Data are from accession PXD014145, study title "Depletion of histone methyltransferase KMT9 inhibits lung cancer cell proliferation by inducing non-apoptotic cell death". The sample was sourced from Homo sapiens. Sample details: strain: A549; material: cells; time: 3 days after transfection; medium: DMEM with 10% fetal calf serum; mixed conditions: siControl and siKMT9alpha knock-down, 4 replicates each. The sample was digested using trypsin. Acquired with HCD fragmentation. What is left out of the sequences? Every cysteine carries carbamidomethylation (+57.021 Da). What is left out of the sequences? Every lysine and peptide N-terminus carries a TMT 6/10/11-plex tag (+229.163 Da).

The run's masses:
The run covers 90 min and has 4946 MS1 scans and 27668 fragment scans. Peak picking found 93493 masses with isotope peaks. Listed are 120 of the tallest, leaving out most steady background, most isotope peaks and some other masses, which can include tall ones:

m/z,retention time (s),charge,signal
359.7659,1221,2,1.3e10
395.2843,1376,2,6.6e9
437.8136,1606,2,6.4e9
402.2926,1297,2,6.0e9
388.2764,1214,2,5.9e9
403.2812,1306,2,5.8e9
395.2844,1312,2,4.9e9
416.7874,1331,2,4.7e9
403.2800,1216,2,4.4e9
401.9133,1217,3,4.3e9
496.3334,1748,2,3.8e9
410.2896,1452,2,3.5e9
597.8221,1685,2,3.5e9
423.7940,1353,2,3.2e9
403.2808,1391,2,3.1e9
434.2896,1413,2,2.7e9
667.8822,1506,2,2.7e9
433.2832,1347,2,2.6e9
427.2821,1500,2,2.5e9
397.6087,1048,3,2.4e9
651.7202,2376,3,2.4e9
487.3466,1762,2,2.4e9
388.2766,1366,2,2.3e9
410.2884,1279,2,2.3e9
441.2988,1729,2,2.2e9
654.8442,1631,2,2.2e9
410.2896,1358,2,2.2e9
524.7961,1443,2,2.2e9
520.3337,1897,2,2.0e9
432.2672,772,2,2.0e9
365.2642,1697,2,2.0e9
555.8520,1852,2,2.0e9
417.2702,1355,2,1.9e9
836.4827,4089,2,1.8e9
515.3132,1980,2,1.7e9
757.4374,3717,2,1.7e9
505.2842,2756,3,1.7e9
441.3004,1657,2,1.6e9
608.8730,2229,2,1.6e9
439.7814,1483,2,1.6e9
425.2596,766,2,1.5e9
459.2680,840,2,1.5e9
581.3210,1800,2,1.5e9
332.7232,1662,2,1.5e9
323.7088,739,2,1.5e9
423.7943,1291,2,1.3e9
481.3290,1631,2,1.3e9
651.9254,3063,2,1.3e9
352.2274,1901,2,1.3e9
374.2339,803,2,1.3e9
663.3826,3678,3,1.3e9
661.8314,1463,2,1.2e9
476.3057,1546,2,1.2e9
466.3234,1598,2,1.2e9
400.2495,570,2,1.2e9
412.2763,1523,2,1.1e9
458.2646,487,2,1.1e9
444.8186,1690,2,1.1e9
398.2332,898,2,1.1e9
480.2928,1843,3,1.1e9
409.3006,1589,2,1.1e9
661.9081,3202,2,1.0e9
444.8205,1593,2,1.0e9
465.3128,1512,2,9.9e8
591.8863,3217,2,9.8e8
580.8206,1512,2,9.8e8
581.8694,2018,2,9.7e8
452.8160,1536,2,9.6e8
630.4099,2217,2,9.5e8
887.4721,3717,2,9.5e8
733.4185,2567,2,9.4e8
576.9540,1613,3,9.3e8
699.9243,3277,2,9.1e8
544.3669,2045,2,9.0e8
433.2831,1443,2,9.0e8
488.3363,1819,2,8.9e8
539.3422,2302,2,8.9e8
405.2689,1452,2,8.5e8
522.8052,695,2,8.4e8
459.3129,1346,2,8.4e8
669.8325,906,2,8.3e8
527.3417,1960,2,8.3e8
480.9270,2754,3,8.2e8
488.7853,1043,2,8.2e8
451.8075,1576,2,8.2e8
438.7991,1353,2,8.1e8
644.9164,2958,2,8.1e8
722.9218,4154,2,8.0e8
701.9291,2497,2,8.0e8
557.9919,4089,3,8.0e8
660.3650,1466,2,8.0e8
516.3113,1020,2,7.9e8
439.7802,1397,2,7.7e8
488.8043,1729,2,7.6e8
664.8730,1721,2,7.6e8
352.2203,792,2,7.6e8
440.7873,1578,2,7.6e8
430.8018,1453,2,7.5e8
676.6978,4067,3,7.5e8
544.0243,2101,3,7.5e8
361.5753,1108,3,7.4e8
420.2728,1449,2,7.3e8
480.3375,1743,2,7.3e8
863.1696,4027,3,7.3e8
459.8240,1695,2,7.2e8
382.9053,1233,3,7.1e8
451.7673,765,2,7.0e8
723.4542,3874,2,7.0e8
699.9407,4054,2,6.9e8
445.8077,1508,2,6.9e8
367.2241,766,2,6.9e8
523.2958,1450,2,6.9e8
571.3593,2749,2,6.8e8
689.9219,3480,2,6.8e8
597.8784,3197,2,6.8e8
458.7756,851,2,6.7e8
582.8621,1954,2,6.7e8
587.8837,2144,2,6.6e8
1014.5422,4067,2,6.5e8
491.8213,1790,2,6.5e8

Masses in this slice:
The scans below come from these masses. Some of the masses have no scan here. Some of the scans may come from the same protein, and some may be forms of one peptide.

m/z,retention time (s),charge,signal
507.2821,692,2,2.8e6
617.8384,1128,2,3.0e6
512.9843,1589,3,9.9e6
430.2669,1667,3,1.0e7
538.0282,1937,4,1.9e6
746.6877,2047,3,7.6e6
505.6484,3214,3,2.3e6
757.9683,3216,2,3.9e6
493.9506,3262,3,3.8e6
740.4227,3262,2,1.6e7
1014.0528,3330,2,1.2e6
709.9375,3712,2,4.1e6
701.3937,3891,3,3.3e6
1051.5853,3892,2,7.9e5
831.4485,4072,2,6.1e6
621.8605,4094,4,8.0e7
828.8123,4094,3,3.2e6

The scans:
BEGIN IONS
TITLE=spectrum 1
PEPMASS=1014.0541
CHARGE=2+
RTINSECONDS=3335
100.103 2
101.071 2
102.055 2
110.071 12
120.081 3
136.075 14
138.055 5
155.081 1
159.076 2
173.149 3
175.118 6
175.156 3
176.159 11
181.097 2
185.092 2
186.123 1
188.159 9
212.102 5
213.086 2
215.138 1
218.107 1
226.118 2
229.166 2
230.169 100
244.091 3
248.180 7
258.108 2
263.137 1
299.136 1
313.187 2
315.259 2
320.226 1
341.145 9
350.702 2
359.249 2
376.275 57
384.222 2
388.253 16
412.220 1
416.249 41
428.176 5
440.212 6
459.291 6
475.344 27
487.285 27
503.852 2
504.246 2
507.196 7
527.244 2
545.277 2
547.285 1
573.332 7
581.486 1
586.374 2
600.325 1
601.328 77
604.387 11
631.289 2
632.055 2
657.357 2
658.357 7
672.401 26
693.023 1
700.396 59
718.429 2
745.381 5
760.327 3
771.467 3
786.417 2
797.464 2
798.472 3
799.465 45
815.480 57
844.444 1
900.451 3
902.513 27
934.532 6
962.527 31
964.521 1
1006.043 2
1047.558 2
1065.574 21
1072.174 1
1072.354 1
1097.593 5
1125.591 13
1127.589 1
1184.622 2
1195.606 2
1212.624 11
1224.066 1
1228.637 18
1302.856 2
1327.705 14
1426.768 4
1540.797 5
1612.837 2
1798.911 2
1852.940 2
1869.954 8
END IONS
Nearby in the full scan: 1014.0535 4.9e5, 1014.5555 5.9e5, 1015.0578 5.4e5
Fragment annotation: y1 376.275 | y2 475.344 | y3 604.387 | y4 718.429 | y5 815.480 | y6 902.513 | y7 1065.574 | y8 1228.637 | y9 1327.705 | y10 1426.768 | b1 416.249 | b2 487.285 | b3 601.328 | b4 700.396 | b5 799.465 | b6 962.527 | b7 1125.591 | b8 1212.624 | y1-17 359.249 | y3-18 586.374 | y5-18 797.464 | y7-18 1047.558 | b8-17 1195.606 | a1 388.253 | a2 459.291 | a3 573.332 | a4 672.401 | a5 771.467 | a6 934.532 | a7 1097.593 | a8 1184.622 | internal SP 185.092 | internal PN 212.102 | internal NE 244.091 | internal VY 263.137 | internal SPN 299.136 | internal NVV 313.187 | internal PNE 341.145 | internal ANVV 384.222 | internal SPNE 428.176 | internal PNEV 440.212 | imm. E 102.055 | imm. Y 136.075 | cleaved tag 230.169
Hits:
1) WANVVYYSPNEVK (confident)
From: Serum paraoxonase/arylesterase 2 (PON2, Q15165)

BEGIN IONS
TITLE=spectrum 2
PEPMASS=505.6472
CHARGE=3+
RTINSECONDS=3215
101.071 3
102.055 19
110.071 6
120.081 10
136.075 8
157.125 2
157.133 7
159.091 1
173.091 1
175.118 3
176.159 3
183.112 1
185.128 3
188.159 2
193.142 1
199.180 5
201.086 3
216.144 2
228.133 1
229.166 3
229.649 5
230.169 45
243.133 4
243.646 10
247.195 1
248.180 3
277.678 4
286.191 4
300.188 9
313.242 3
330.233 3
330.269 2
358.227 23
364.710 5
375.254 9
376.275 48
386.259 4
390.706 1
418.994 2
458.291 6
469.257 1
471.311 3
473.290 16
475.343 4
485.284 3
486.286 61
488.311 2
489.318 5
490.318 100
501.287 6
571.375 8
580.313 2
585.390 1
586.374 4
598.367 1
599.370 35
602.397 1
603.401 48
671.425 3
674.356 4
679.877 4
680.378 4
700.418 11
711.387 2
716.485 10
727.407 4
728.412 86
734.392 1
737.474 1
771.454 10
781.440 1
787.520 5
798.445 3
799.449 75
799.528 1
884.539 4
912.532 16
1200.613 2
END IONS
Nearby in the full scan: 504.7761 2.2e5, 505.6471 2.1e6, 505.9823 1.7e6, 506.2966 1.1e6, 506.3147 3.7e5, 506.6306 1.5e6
Fragment annotation: y1 376.275 | y2 490.318 | y3 603.401 | y4 716.485 | y5 787.520 | b1 358.227 | b2 486.286 | b3 599.370 | b4 728.412 | b5 799.449 | b6 912.532 | y2-17 473.290 | y3-18 585.390 | y3-17 586.374 | b2-17 469.257 | b4-17 711.387 | b5-18 781.440 | a1 330.233 | a2 458.291 | a3 571.375 | a4 700.418 | a5 771.454 | a6 884.539 | internal AL-28 157.133 | internal EA-28 173.091 | internal AL 185.128 | internal EA 201.086 | internal LN 228.133 | internal LE 243.133 | imm. Q 101.071 | imm. E 102.055 | cleaved tag 230.169
Hits:
1) QQLEALLNK (confident)
From: N-alpha-acetyltransferase 38, NatC auxiliary subunit (NAA38, Q9BRA0)

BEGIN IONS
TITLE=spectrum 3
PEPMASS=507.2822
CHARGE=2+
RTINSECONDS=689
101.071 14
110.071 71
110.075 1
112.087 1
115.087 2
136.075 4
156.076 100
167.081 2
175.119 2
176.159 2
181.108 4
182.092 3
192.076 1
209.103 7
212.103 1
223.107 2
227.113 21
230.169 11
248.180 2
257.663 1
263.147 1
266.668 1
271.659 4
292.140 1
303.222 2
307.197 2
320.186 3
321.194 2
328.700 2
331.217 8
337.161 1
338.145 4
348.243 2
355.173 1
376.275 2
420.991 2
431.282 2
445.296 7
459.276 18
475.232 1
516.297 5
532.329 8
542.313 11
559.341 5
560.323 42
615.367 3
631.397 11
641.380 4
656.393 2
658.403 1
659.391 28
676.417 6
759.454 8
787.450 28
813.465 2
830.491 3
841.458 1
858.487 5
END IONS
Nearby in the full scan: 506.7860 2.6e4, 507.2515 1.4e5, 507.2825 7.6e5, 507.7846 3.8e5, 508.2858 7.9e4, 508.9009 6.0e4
Fragment annotation: y1 156.076 | y2 227.113 | y3 355.173 | b1 331.217 | b2 459.276 | b3 560.323 | b4 659.391 | b5 787.450 | b6 858.487 | y2-18 209.103 | y3-18 337.161 | y3-17 338.145 | b3-18 542.313 | b4-18 641.380 | b6-17 841.458 | a1 303.222 | a2 431.282 | a3 532.329 | a4 631.397 | a5 759.454 | a6 830.491 | imm. Q 101.071 | imm. H 110.071 | cleaved tag 230.169
Hits:
1) TQTVQAH (confident)
From: Alpha-2-macroglobulin (A2M, Q7SIH1, Bos taurus), a common contaminant

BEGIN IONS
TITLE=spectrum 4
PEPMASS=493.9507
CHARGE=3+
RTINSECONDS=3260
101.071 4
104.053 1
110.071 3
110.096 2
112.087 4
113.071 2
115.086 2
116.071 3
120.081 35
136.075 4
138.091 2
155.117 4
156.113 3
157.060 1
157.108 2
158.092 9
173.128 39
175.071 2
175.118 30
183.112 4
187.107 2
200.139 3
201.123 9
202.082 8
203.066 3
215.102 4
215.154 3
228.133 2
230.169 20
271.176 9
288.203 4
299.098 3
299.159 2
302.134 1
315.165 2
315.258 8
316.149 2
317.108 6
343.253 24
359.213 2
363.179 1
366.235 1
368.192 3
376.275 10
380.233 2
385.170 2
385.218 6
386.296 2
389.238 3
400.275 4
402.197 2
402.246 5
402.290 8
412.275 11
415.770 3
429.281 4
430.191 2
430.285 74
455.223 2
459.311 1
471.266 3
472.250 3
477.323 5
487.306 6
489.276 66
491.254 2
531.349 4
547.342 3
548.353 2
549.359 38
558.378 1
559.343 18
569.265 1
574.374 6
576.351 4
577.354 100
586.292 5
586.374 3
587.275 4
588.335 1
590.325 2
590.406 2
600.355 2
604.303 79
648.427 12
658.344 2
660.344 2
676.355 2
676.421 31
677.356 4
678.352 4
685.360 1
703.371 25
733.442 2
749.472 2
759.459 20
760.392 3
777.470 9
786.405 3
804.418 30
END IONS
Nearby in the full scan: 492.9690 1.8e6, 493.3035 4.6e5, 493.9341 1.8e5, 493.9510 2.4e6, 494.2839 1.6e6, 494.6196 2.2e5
Fragment annotation: y1 175.118 | y2 288.203 | y3 402.246 | y4 489.276 | y5 604.303 | y6 703.371 | y7 804.418 | b1 343.253 | b2 430.285 | b3 577.354 | b4 676.421 | b5 777.470 | y1-18 157.108 | y1-17 158.092 | y2-17 271.176 | y3-17 385.218 | y4-18 471.266 | y4-17 472.250 | y5-18 586.292 | y5-17 587.275 | y6-18 685.360 | y7-18 786.405 | b2-18 412.275 | b3-18 559.343 | b5-18 759.459 | a1 315.258 | a2 402.290 | a3 549.359 | a4 648.427 | a5 749.472 | internal VT-28 173.128 | internal DS-28 175.071 | internal VT-18 183.112 | internal VD-28 187.107 | internal NL-28 200.139 | internal VT 201.123 | internal SN 202.082 | internal DS 203.066 | internal VD 215.102 | internal NL 228.133 | internal DSN-18 299.098 | internal VDS 302.134 | internal SNL 315.165 | internal TVD 316.149 | internal DSN 317.108 | internal DSNL 430.191 | imm. R-17 112.087 | imm. F 120.081 | cleaved tag 230.169
Hits:
1) LSFVTVDSNLR (confident)
From: Alpha-2-macroglobulin (A2M, Q7SIH1, Bos taurus), a common contaminant

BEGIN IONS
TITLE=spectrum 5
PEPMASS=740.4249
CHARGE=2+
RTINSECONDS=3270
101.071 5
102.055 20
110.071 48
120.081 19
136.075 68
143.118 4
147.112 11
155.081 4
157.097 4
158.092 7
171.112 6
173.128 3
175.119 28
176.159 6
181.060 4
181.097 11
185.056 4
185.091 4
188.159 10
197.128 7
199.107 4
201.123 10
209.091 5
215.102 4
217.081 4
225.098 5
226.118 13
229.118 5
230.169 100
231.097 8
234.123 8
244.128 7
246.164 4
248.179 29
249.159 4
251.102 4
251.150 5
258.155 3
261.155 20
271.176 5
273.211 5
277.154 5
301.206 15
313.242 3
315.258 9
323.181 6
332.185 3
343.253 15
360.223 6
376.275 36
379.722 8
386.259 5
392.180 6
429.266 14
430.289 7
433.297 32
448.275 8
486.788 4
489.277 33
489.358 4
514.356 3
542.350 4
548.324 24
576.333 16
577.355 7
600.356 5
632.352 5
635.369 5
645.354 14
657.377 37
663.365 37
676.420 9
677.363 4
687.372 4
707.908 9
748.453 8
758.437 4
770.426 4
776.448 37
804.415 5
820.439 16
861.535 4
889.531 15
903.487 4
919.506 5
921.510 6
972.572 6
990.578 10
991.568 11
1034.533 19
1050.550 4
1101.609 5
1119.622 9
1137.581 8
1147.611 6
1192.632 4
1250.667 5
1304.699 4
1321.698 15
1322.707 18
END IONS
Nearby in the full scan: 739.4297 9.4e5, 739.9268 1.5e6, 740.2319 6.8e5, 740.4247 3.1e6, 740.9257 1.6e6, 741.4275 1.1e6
The same neutral mass as scan 4, at another charge and at about the same time. The peaks in common include scan 4's b1, b2, b3, b4, y1, y4 and y7.
Fragment annotation: y1 175.119 | y4 489.277 | y7 804.415 | y8 903.487 | y9 1050.550 | y10 1137.581 | b1 343.253 | b2 430.289 | b3 577.355 | b4 676.420 | b7 991.568 | b9 1192.632 | y1-17 158.092 | y2-17 271.176 | a1 315.258 | imm. F 120.081 | cleaved tag 230.169
Hits:
1) LSFVTVDSNLR (confident)
From: Alpha-2-macroglobulin (A2M, Q7SIH1, Bos taurus), a common contaminant

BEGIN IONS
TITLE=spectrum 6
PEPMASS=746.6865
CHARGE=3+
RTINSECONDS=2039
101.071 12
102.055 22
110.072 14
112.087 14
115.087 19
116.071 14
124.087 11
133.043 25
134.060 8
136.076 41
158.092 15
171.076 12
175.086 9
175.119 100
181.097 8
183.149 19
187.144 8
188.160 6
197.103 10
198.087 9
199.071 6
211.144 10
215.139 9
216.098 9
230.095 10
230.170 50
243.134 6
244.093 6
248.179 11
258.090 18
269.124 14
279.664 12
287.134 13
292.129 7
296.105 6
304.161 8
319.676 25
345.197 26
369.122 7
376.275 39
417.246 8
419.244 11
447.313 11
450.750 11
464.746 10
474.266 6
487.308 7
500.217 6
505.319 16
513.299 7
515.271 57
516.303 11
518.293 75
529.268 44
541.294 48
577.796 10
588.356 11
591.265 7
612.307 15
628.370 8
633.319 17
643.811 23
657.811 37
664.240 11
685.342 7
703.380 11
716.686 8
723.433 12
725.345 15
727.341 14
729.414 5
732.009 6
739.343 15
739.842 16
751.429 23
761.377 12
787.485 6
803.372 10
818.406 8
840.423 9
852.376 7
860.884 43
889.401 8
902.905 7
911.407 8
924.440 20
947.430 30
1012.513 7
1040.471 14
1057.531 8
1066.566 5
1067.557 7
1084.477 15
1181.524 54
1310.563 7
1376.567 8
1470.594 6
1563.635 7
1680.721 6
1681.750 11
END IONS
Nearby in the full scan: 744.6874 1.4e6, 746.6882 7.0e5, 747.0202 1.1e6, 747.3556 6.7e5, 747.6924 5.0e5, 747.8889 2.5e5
Fragment annotation: y1 175.119 | y2 304.161 | y3 417.246 | y4 518.293 | y5 633.319 | y6 761.377 | y7 924.440 | y8 1084.477 | y9 1181.524 | y9^2+ 591.265 | y10 1310.563 | y11 1470.594 | y13 1680.721 | y15^2+ 947.430 | b1 345.197 | b3^2+ 279.664 | b6^2+ 464.746 | b7 1057.531 | b7^2+ 529.268 | b8^2+ 577.796 | b9^2+ 657.811 | b10^2+ 739.343 | b11^2+ 803.372 | b12^2+ 860.884 | b13^2+ 911.407 | y1-17 158.092 | y2-17 287.134 | b3-17 541.294 | b4-17^2+ 319.676 | b5-17 751.429 | b12-17^2+ 852.376 | internal PL-28 183.149 | internal TL-28 187.144 | internal PL 211.144 | internal TL 215.139 | internal QD-28 216.098 | internal PC-28 230.095 | internal LE 243.134 | internal QD 244.093 | internal PC 258.090 | internal YQ 292.129 | internal PLCE 500.217 | internal PCYQD 664.240 | imm. Q 101.071 | imm. E 102.055 | imm. R-17 112.087 | imm. C(cam) 133.043 | imm. Y 136.076 | cleaved tag 230.170 | b10^2+ iso1 739.842
Hits:
1) DGRPLCEPCYQDTLER (confident)
From: Filamin-binding LIM protein 1 (FBLIM1, Q8WUP2)

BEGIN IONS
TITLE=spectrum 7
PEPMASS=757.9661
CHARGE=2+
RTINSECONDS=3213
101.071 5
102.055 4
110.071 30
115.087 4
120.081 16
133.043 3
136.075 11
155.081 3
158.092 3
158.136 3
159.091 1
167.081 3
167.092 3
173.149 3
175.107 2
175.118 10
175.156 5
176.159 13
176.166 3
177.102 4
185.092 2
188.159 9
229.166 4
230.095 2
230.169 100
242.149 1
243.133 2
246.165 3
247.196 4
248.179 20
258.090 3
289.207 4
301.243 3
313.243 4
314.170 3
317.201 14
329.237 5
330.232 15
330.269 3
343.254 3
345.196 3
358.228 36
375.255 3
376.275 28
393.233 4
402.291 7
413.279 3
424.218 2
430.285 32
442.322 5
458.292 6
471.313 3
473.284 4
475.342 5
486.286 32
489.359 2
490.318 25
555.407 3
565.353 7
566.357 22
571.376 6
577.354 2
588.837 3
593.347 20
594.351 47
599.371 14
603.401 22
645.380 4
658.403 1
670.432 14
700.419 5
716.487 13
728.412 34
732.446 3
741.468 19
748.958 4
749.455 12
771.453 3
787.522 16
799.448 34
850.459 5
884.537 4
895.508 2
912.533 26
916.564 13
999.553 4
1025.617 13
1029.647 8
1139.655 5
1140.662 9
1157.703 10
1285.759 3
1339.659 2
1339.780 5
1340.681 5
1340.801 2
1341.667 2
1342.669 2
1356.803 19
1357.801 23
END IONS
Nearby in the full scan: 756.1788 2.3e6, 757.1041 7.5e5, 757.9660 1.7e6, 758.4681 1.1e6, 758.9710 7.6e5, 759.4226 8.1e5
The same neutral mass as scan 2, at another charge and at about the same time. Shared peaks include scan 2's b4, b5, b6, y1, y2, y3, y4 and y5.
Fragment annotation: y1 376.275 | y2 490.318 | y3 603.401 | y4 716.487 | y5 787.522 | y6 916.564 | y7 1029.647 | y8 1157.703 | b1 358.228 | b2 486.286 | b3 599.371 | b4 728.412 | b5 799.448 | b6 912.533 | b7 1025.617 | b8 1139.655 | b6-17 895.508 | a1 330.232 | a2 458.292 | a3 571.376 | a4 700.419 | a5 771.453 | a6 884.537 | p-18^2+ 748.958 | p-17^2+ 749.455 | internal LEA 314.170 | imm. Q 101.071 | imm. E 102.055 | cleaved tag 230.169
Hits:
1) QQLEALLNK (confident)
From: N-alpha-acetyltransferase 38, NatC auxiliary subunit (NAA38, Q9BRA0)

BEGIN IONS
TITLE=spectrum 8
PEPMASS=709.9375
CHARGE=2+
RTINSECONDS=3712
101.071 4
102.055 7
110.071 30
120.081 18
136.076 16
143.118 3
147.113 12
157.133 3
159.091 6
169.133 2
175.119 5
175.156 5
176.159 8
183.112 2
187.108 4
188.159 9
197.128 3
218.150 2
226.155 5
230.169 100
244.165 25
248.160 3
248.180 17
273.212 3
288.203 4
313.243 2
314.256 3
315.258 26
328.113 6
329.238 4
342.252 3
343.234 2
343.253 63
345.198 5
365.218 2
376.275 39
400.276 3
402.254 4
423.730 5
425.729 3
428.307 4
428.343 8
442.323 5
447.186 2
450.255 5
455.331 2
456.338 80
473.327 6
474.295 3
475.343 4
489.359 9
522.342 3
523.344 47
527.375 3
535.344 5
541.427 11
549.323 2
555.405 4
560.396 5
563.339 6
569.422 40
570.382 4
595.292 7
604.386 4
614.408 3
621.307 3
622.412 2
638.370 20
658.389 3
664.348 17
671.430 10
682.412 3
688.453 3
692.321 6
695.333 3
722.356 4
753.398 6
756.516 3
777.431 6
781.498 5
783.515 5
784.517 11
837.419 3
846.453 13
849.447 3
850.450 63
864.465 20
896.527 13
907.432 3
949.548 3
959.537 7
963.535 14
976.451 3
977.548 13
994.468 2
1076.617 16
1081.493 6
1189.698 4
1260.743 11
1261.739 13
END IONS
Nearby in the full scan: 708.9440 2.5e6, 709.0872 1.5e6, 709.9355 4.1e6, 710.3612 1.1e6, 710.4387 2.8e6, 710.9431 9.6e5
Fragment annotation: y1 376.275 | y2 523.344 | y3 638.370 | y4 753.398 | y5 850.450 | y5^2+ 425.729 | y6 963.535 | y7 1076.617 | b1 343.253 | b2 456.338 | b3 569.422 | b5 781.498 | b6 896.527 | a1 315.258 | a2 428.343 | a3 541.427 | internal PDD 328.113 | imm. F 120.081 | cleaved tag 230.169
Hits:
1) LLLPDDFK (tentative)
2) LLIPDDFK (tentative)
Leucine and isoleucine cannot be told apart here.
From: BTB/POZ domain-containing protein KCTD15 (KCTD15, Q96SI1) (or a close relative)

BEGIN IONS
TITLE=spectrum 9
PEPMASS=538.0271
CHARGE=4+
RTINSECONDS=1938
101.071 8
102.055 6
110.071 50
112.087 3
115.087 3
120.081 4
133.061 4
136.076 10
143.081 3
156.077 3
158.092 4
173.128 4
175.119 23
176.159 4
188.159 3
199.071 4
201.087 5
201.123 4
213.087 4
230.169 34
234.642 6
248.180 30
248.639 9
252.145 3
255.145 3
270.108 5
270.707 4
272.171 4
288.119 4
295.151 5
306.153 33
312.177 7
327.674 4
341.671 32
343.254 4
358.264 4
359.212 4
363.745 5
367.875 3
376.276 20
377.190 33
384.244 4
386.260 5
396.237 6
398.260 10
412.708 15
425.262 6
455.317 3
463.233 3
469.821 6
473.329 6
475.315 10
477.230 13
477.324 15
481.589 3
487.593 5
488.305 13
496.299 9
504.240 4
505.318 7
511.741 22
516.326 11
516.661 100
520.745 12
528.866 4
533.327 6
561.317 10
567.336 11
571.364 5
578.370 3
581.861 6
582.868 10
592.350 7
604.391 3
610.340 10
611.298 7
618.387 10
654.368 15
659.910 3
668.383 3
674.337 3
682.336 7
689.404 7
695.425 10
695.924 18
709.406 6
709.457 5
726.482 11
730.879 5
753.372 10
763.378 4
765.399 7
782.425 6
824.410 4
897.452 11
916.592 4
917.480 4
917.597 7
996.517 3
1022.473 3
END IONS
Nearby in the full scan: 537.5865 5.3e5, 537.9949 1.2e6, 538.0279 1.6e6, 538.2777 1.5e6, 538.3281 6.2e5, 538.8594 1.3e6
Fragment annotation: y1 175.119 | y2 312.177 | y3 425.262 | y4 496.299 | y5 567.336 | y6 654.368 | y7 782.425 | y8 897.452 | y9 996.517 | b1 359.212 | b2^2+ 248.639 | b3 611.298 | b3^2+ 306.153 | b4 682.336 | b4^2+ 341.671 | b5 753.372 | b5^2+ 377.190 | b6 824.410 | b6^2+ 412.708 | b7^2+ 477.230 | b8^2+ 520.745 | y1-17 158.092 | y2-17 295.151 | y7-17 765.399 | b8-18 1022.473 | b8-18^2+ 511.741 | internal AES-18 270.108 | internal AES 288.119 | imm. Q 101.071 | imm. E 102.055 | imm. H 110.071 | imm. R-17 112.087 | cleaved tag 230.169
Hits:
1) EHDAAAESLVDQSAALHR (confident)
From: Suppressor of IKBKE 1 (SIKE1, Q9BRV8)

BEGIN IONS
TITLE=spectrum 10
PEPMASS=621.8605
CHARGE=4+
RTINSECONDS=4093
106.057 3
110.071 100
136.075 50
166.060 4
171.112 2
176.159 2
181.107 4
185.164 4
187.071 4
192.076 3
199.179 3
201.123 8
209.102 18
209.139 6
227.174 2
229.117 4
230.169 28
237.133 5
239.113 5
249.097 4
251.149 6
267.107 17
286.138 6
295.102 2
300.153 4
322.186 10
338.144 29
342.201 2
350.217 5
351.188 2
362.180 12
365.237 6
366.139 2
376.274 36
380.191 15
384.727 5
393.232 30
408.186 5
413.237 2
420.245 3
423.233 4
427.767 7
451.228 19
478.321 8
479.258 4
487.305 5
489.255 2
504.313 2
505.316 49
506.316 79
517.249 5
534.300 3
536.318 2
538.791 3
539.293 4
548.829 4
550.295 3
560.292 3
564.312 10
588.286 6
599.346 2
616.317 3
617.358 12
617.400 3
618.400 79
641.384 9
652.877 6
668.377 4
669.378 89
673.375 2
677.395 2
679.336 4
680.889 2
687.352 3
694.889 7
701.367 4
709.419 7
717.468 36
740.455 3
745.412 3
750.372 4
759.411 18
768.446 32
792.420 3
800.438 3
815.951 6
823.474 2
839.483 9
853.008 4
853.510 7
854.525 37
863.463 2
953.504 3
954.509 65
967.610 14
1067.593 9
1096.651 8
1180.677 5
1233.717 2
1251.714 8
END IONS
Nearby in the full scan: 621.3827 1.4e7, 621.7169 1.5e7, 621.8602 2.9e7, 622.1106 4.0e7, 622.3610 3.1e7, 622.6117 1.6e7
Fragment annotation: y1 376.274 | y2 505.316 | y3 618.400 | y4 717.468 | y5 854.525 | y5^2+ 427.767 | y6 967.610 | y7 1096.651 | y7^2+ 548.829 | y8 1233.717 | y8^2+ 617.358 | y9^2+ 652.877 | y10^2+ 709.419 | y12^2+ 823.474 | b1 393.232 | b2 506.316 | b3 669.378 | b4 768.446 | b5 839.483 | b6 954.509 | b7 1067.593 | b8 1180.677 | b9 1251.714 | b10^2+ 694.889 | b11^2+ 759.411 | b12^2+ 815.951 | y2-18 487.305 | a1 365.237 | a2 478.321 | a3 641.384 | a4 740.455 | internal VA 171.112 | internal AH-28 181.107 | internal AD 187.071 | internal IL-28 199.179 | internal DI-28 201.123 | internal AH 209.102 | internal HV-28 209.139 | internal IL 227.174 | internal DI 229.117 | internal HV 237.133 | internal HE-28 239.113 | internal HE-18 249.097 | internal IH 251.149 | internal HE 267.107 | internal VAD 286.138 | internal ADI 300.153 | internal LAH 322.186 | internal AHE 338.144 | internal DIL 342.201 | internal IHV 350.217 | internal HEI-18 362.180 | internal HEI 380.191 | internal ADIL 413.237 | internal LAHE 451.228 | internal EIHV 479.258 | internal HEIH 517.249 | imm. H 110.071 | imm. Y 136.075 | cleaved tag 230.169
Hits:
1) YIYVADILAHEIHVLEK (confident)
From: Serum paraoxonase/arylesterase 2 (PON2, Q15165)

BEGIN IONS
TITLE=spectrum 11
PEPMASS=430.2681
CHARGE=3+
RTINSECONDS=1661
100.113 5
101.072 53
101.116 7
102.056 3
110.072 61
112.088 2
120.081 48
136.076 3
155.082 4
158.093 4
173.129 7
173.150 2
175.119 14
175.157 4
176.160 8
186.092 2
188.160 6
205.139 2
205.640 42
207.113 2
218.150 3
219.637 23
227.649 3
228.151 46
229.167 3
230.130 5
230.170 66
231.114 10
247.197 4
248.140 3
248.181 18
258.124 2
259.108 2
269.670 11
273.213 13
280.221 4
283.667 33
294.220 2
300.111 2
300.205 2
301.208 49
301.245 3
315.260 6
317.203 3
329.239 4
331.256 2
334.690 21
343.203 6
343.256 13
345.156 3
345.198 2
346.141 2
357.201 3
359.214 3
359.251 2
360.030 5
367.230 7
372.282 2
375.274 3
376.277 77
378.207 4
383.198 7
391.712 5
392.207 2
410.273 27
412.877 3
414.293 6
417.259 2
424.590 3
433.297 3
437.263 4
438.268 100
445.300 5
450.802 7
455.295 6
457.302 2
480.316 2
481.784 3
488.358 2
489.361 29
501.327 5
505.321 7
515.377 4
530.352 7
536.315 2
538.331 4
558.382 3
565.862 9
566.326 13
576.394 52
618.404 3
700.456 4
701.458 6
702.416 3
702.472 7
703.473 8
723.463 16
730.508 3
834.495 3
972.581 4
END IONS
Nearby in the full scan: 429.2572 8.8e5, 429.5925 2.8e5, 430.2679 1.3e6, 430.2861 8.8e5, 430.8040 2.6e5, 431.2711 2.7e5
Fragment annotation: y1 376.277 | y2 489.361 | y3 576.394 | y4 723.463 | b1 301.208 | b2 438.268 | b2^2+ 219.637 | b3 566.326 | b3^2+ 283.667 | b4^2+ 357.201 | y1-17 359.251 | y3-18 558.382 | y5-17 834.495 | y5-18^2+ 417.259 | b5-18^2+ 391.712 | b5-17^2+ 392.207 | a1 273.213 | a2 410.273 | a3 538.331 | p-17^3+ 424.590 | imm. Q 101.072 | imm. H 110.072 | imm. F 120.081 | cleaved tag 230.170
Hits:
1) AHQFSIK (fairly confident)
From: Serine/threonine-protein kinase MRCK beta (CDC42BPB, Q9Y5S2)

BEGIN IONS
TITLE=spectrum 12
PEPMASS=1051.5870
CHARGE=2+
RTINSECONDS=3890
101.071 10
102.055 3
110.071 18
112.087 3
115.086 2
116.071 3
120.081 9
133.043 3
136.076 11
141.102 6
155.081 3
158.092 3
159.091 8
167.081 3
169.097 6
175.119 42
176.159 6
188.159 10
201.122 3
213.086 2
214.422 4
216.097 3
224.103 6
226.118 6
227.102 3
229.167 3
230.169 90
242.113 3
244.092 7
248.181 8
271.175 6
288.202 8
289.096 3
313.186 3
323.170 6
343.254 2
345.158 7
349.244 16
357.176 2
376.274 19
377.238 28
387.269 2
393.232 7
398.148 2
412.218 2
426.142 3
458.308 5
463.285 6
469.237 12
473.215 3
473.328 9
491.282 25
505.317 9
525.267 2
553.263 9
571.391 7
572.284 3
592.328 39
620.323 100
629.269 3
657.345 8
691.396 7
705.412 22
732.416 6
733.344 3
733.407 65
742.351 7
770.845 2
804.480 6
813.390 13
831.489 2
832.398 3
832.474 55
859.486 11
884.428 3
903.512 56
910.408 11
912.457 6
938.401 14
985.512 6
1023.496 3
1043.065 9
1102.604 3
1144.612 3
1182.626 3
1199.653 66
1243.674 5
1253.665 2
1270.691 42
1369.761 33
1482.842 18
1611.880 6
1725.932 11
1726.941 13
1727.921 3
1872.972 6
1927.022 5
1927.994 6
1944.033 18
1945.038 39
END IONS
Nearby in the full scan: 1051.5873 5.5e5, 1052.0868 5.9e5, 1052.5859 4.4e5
Fragment annotation: y1 175.119 | y2 288.202 | y3 387.269 | y4 458.308 | y5 571.391 | y7 859.486 | y10 1102.604 | y11 1199.653 | y12 1270.691 | y13 1369.761 | y14 1482.842 | y15 1611.880 | y16 1725.932 | b1 377.238 | b2 491.282 | b3 620.323 | b4 733.407 | b5 832.474 | b6 903.512 | b9 1144.612 | b10 1243.674 | y1-17 158.092 | y2-17 271.175 | y11-17 1182.626 | y12-17 1253.665 | a1 349.244 | a2 463.285 | a3 592.328 | a4 705.412 | a5 804.480 | p-17^2+ 1043.065 | internal AP-28 141.102 | internal PG 155.081 | internal AP 169.097 | internal NE-28 216.097 | internal PGS-18 224.103 | internal APG 226.118 | internal PGS 242.113 | internal NE 244.092 | internal QC 289.096 | internal CLA 345.158 | internal NEI 357.176 | internal PGSVQ 469.237 | internal QCLA 473.215 | internal PGSVQC 629.269 | imm. Q 101.071 | imm. E 102.055 | imm. R-17 112.087 | imm. F 120.081 | imm. C(cam) 133.043 | cleaved tag 230.169 | y16 iso1 1726.941
Hits:
1) FNEIVAPGSVQCLAVLR (confident)
From: Serine/threonine-protein kinase MRCK beta (CDC42BPB, Q9Y5S2)

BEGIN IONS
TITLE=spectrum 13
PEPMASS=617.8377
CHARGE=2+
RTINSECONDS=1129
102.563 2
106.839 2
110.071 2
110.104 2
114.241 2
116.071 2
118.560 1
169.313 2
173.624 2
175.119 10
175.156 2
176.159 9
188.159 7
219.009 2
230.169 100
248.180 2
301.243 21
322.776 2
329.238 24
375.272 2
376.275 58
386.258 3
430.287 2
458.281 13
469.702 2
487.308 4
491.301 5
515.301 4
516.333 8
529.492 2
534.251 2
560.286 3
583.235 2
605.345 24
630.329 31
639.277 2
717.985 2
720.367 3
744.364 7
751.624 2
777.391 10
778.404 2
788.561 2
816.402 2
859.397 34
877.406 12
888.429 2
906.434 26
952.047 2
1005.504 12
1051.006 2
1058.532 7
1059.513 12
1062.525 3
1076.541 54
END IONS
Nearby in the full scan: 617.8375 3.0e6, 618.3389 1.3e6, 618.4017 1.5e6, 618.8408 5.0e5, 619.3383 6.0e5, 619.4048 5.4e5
Fragment annotation: y1 376.275 | y2 491.301 | y3 605.345 | y4 720.367 | y5 777.391 | y6 906.434 | b1 329.238 | b2 458.281 | b3 515.301 | b4 630.329 | b5 744.364 | b6 859.397 | y6-18 888.429 | a1 301.243 | a2 430.287 | a3 487.308 | cleaved tag 230.169
Hits:
1) VEGDNDK (confident)
From: RNA-binding protein FXR2 (FXR2, P51116)

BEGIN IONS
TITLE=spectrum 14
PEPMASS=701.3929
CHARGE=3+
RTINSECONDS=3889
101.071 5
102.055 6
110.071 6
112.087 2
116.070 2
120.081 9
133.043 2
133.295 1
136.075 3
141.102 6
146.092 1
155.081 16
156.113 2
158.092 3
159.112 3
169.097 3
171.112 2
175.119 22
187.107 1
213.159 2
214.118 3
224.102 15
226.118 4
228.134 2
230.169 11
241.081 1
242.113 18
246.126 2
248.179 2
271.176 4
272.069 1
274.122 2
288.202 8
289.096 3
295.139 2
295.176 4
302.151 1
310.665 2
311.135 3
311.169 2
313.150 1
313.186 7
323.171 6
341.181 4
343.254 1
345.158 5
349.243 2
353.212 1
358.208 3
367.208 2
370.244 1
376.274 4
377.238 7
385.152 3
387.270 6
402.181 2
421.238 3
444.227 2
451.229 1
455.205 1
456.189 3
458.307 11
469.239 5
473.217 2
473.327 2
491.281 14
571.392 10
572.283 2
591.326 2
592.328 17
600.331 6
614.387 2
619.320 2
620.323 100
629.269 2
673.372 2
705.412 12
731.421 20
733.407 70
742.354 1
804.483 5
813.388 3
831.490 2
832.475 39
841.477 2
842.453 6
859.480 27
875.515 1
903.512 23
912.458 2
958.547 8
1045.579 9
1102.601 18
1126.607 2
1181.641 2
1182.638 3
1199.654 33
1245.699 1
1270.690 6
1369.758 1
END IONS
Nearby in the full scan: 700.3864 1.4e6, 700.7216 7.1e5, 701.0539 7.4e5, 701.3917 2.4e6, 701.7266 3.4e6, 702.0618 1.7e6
The same neutral mass as scan 12, in a different charge state and at about the same time. The peaks in common include that scan's y3, y4, y5, y7, y10, y11, y12 and y13.
Fragment annotation: y1 175.119 | y2 288.202 | y3 387.270 | y4 458.307 | y5 571.392 | y6 731.421 | y7 859.480 | y8 958.547 | y9 1045.579 | y10 1102.601 | y11 1199.654 | y11^2+ 600.331 | y12 1270.690 | y13 1369.758 | b1 377.238 | b2 491.281 | b3 620.323 | b4 733.407 | b5 832.475 | b6 903.512 | y1-17 158.092 | y2-17 271.176 | y3-17 370.244 | y7-17 842.453 | y11-18 1181.641 | y11-17 1182.638 | y11-18^2+ 591.326 | b9-18 1126.607 | a1 349.243 | a3 592.328 | a4 705.412 | a5 804.483 | a6 875.515 | internal AP-28 141.102 | internal PG 155.081 | internal SV-28 159.112 | internal AP 169.097 | internal VA 171.112 | internal SV 187.107 | internal IV 213.159 | internal PGS-18 224.102 | internal APG 226.118 | internal VQ 228.134 | internal PGS 242.113 | internal CL-28 246.126 | internal CL 274.122 | internal QC 289.096 | internal APGS 313.150 | internal PGSV 341.181 | internal CLA 345.158 | internal QCL 402.181 | internal CLAV 444.227 | internal PGSVQ 469.239 | internal QCLA 473.217 | internal PGSVQC 629.269 | imm. Q 101.071 | imm. E 102.055 | imm. R-17 112.087 | imm. F 120.081 | imm. C(cam) 133.043 | cleaved tag 230.169
Hits:
1) FNEIVAPGSVQCLAVLR (confident)
From: Serine/threonine-protein kinase MRCK beta (CDC42BPB, Q9Y5S2)

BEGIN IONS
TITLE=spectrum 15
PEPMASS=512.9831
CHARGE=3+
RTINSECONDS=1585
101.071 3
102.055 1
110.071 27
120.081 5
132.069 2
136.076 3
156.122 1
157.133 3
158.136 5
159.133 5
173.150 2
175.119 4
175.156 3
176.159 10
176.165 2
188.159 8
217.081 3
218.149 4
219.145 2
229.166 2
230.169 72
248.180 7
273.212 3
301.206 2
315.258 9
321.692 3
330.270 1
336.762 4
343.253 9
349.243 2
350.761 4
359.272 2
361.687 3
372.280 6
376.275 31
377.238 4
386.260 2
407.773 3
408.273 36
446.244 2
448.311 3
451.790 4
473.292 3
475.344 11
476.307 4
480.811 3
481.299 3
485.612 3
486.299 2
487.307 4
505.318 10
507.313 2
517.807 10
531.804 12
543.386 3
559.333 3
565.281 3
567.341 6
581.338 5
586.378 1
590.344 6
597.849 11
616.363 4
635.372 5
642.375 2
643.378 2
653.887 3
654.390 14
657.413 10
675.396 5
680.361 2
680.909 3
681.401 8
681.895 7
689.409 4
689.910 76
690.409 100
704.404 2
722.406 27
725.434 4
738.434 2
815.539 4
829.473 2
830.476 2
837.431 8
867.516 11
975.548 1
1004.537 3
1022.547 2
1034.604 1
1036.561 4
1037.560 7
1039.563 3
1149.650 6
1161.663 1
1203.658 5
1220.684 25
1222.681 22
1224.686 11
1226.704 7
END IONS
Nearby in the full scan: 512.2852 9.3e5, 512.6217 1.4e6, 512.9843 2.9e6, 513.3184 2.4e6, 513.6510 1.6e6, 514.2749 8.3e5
Fragment annotation: y1 376.275 | y2 475.344 | y3 635.372 | y4 722.406 | y5 837.431 | y6^2+ 597.849 | b1 343.253 | b2^2+ 350.761 | b3 815.539 | b3^2+ 408.273 | b4^2+ 451.790 | b5^2+ 531.804 | b6 1161.663 | b6^2+ 581.338 | a1 315.258 | p-17^3+ 507.313 | cleaved tag 230.169
Hits:
1) IKDSCVK (confident)
From: Sorting nexin-5 (SNX5, Q9Y5X3)

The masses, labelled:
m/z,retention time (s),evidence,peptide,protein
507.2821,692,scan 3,TQTVQAH,"A2M of Bos taurus, a contaminant"
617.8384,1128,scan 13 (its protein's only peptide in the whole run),VEGDNDK,FXR2 (rests on one peptide)
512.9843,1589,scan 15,IKDSCVK,SNX5
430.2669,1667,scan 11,AHQFSIK,CDC42BPB
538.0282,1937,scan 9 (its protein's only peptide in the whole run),EHDAAAESLVDQSAALHR,SIKE1 (rests on one peptide)
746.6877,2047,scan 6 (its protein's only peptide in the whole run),DGRPLCEPCYQDTLER,FBLIM1 (rests on one peptide)
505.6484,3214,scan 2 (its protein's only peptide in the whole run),QQLEALLNK,NAA38 (rests on one peptide)
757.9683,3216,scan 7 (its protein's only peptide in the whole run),QQLEALLNK,NAA38 (rests on one peptide)
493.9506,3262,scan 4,LSFVTVDSNLR,"A2M of Bos taurus, a contaminant"
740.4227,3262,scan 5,LSFVTVDSNLR,"A2M of Bos taurus, a contaminant"
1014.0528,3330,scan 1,WANVVYYSPNEVK,PON2
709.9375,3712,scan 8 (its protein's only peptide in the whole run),LLLPDDFK (I or L uncertain),KCTD15 (or a close relative) (rests on one peptide)
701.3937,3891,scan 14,FNEIVAPGSVQCLAVLR,CDC42BPB
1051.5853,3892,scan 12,FNEIVAPGSVQCLAVLR,CDC42BPB
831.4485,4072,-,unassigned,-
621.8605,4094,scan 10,YIYVADILAHEIHVLEK,PON2
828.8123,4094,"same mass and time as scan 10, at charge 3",YIYVADILAHEIHVLEK,PON2

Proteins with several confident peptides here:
- Scans 1 and 10: 2 peptides of Serum paraoxonase/arylesterase 2 (PON2, Q15165). These scans cover residues 201-213 and 233-249 of its 354 residues.
- Scans 3, 4 and 5: 2 peptides of Alpha-2-macroglobulin (A2M, Q7SIH1, Bos taurus), a common contaminant. These scans cover residues 350-360 and 473-479 of its 1510 residues.
- Scans 11, 12 and 14: 2 peptides of Serine/threonine-protein kinase MRCK beta (CDC42BPB, Q9Y5S2). These scans cover residues 1025-1031 and 1367-1383 of its 1711 residues.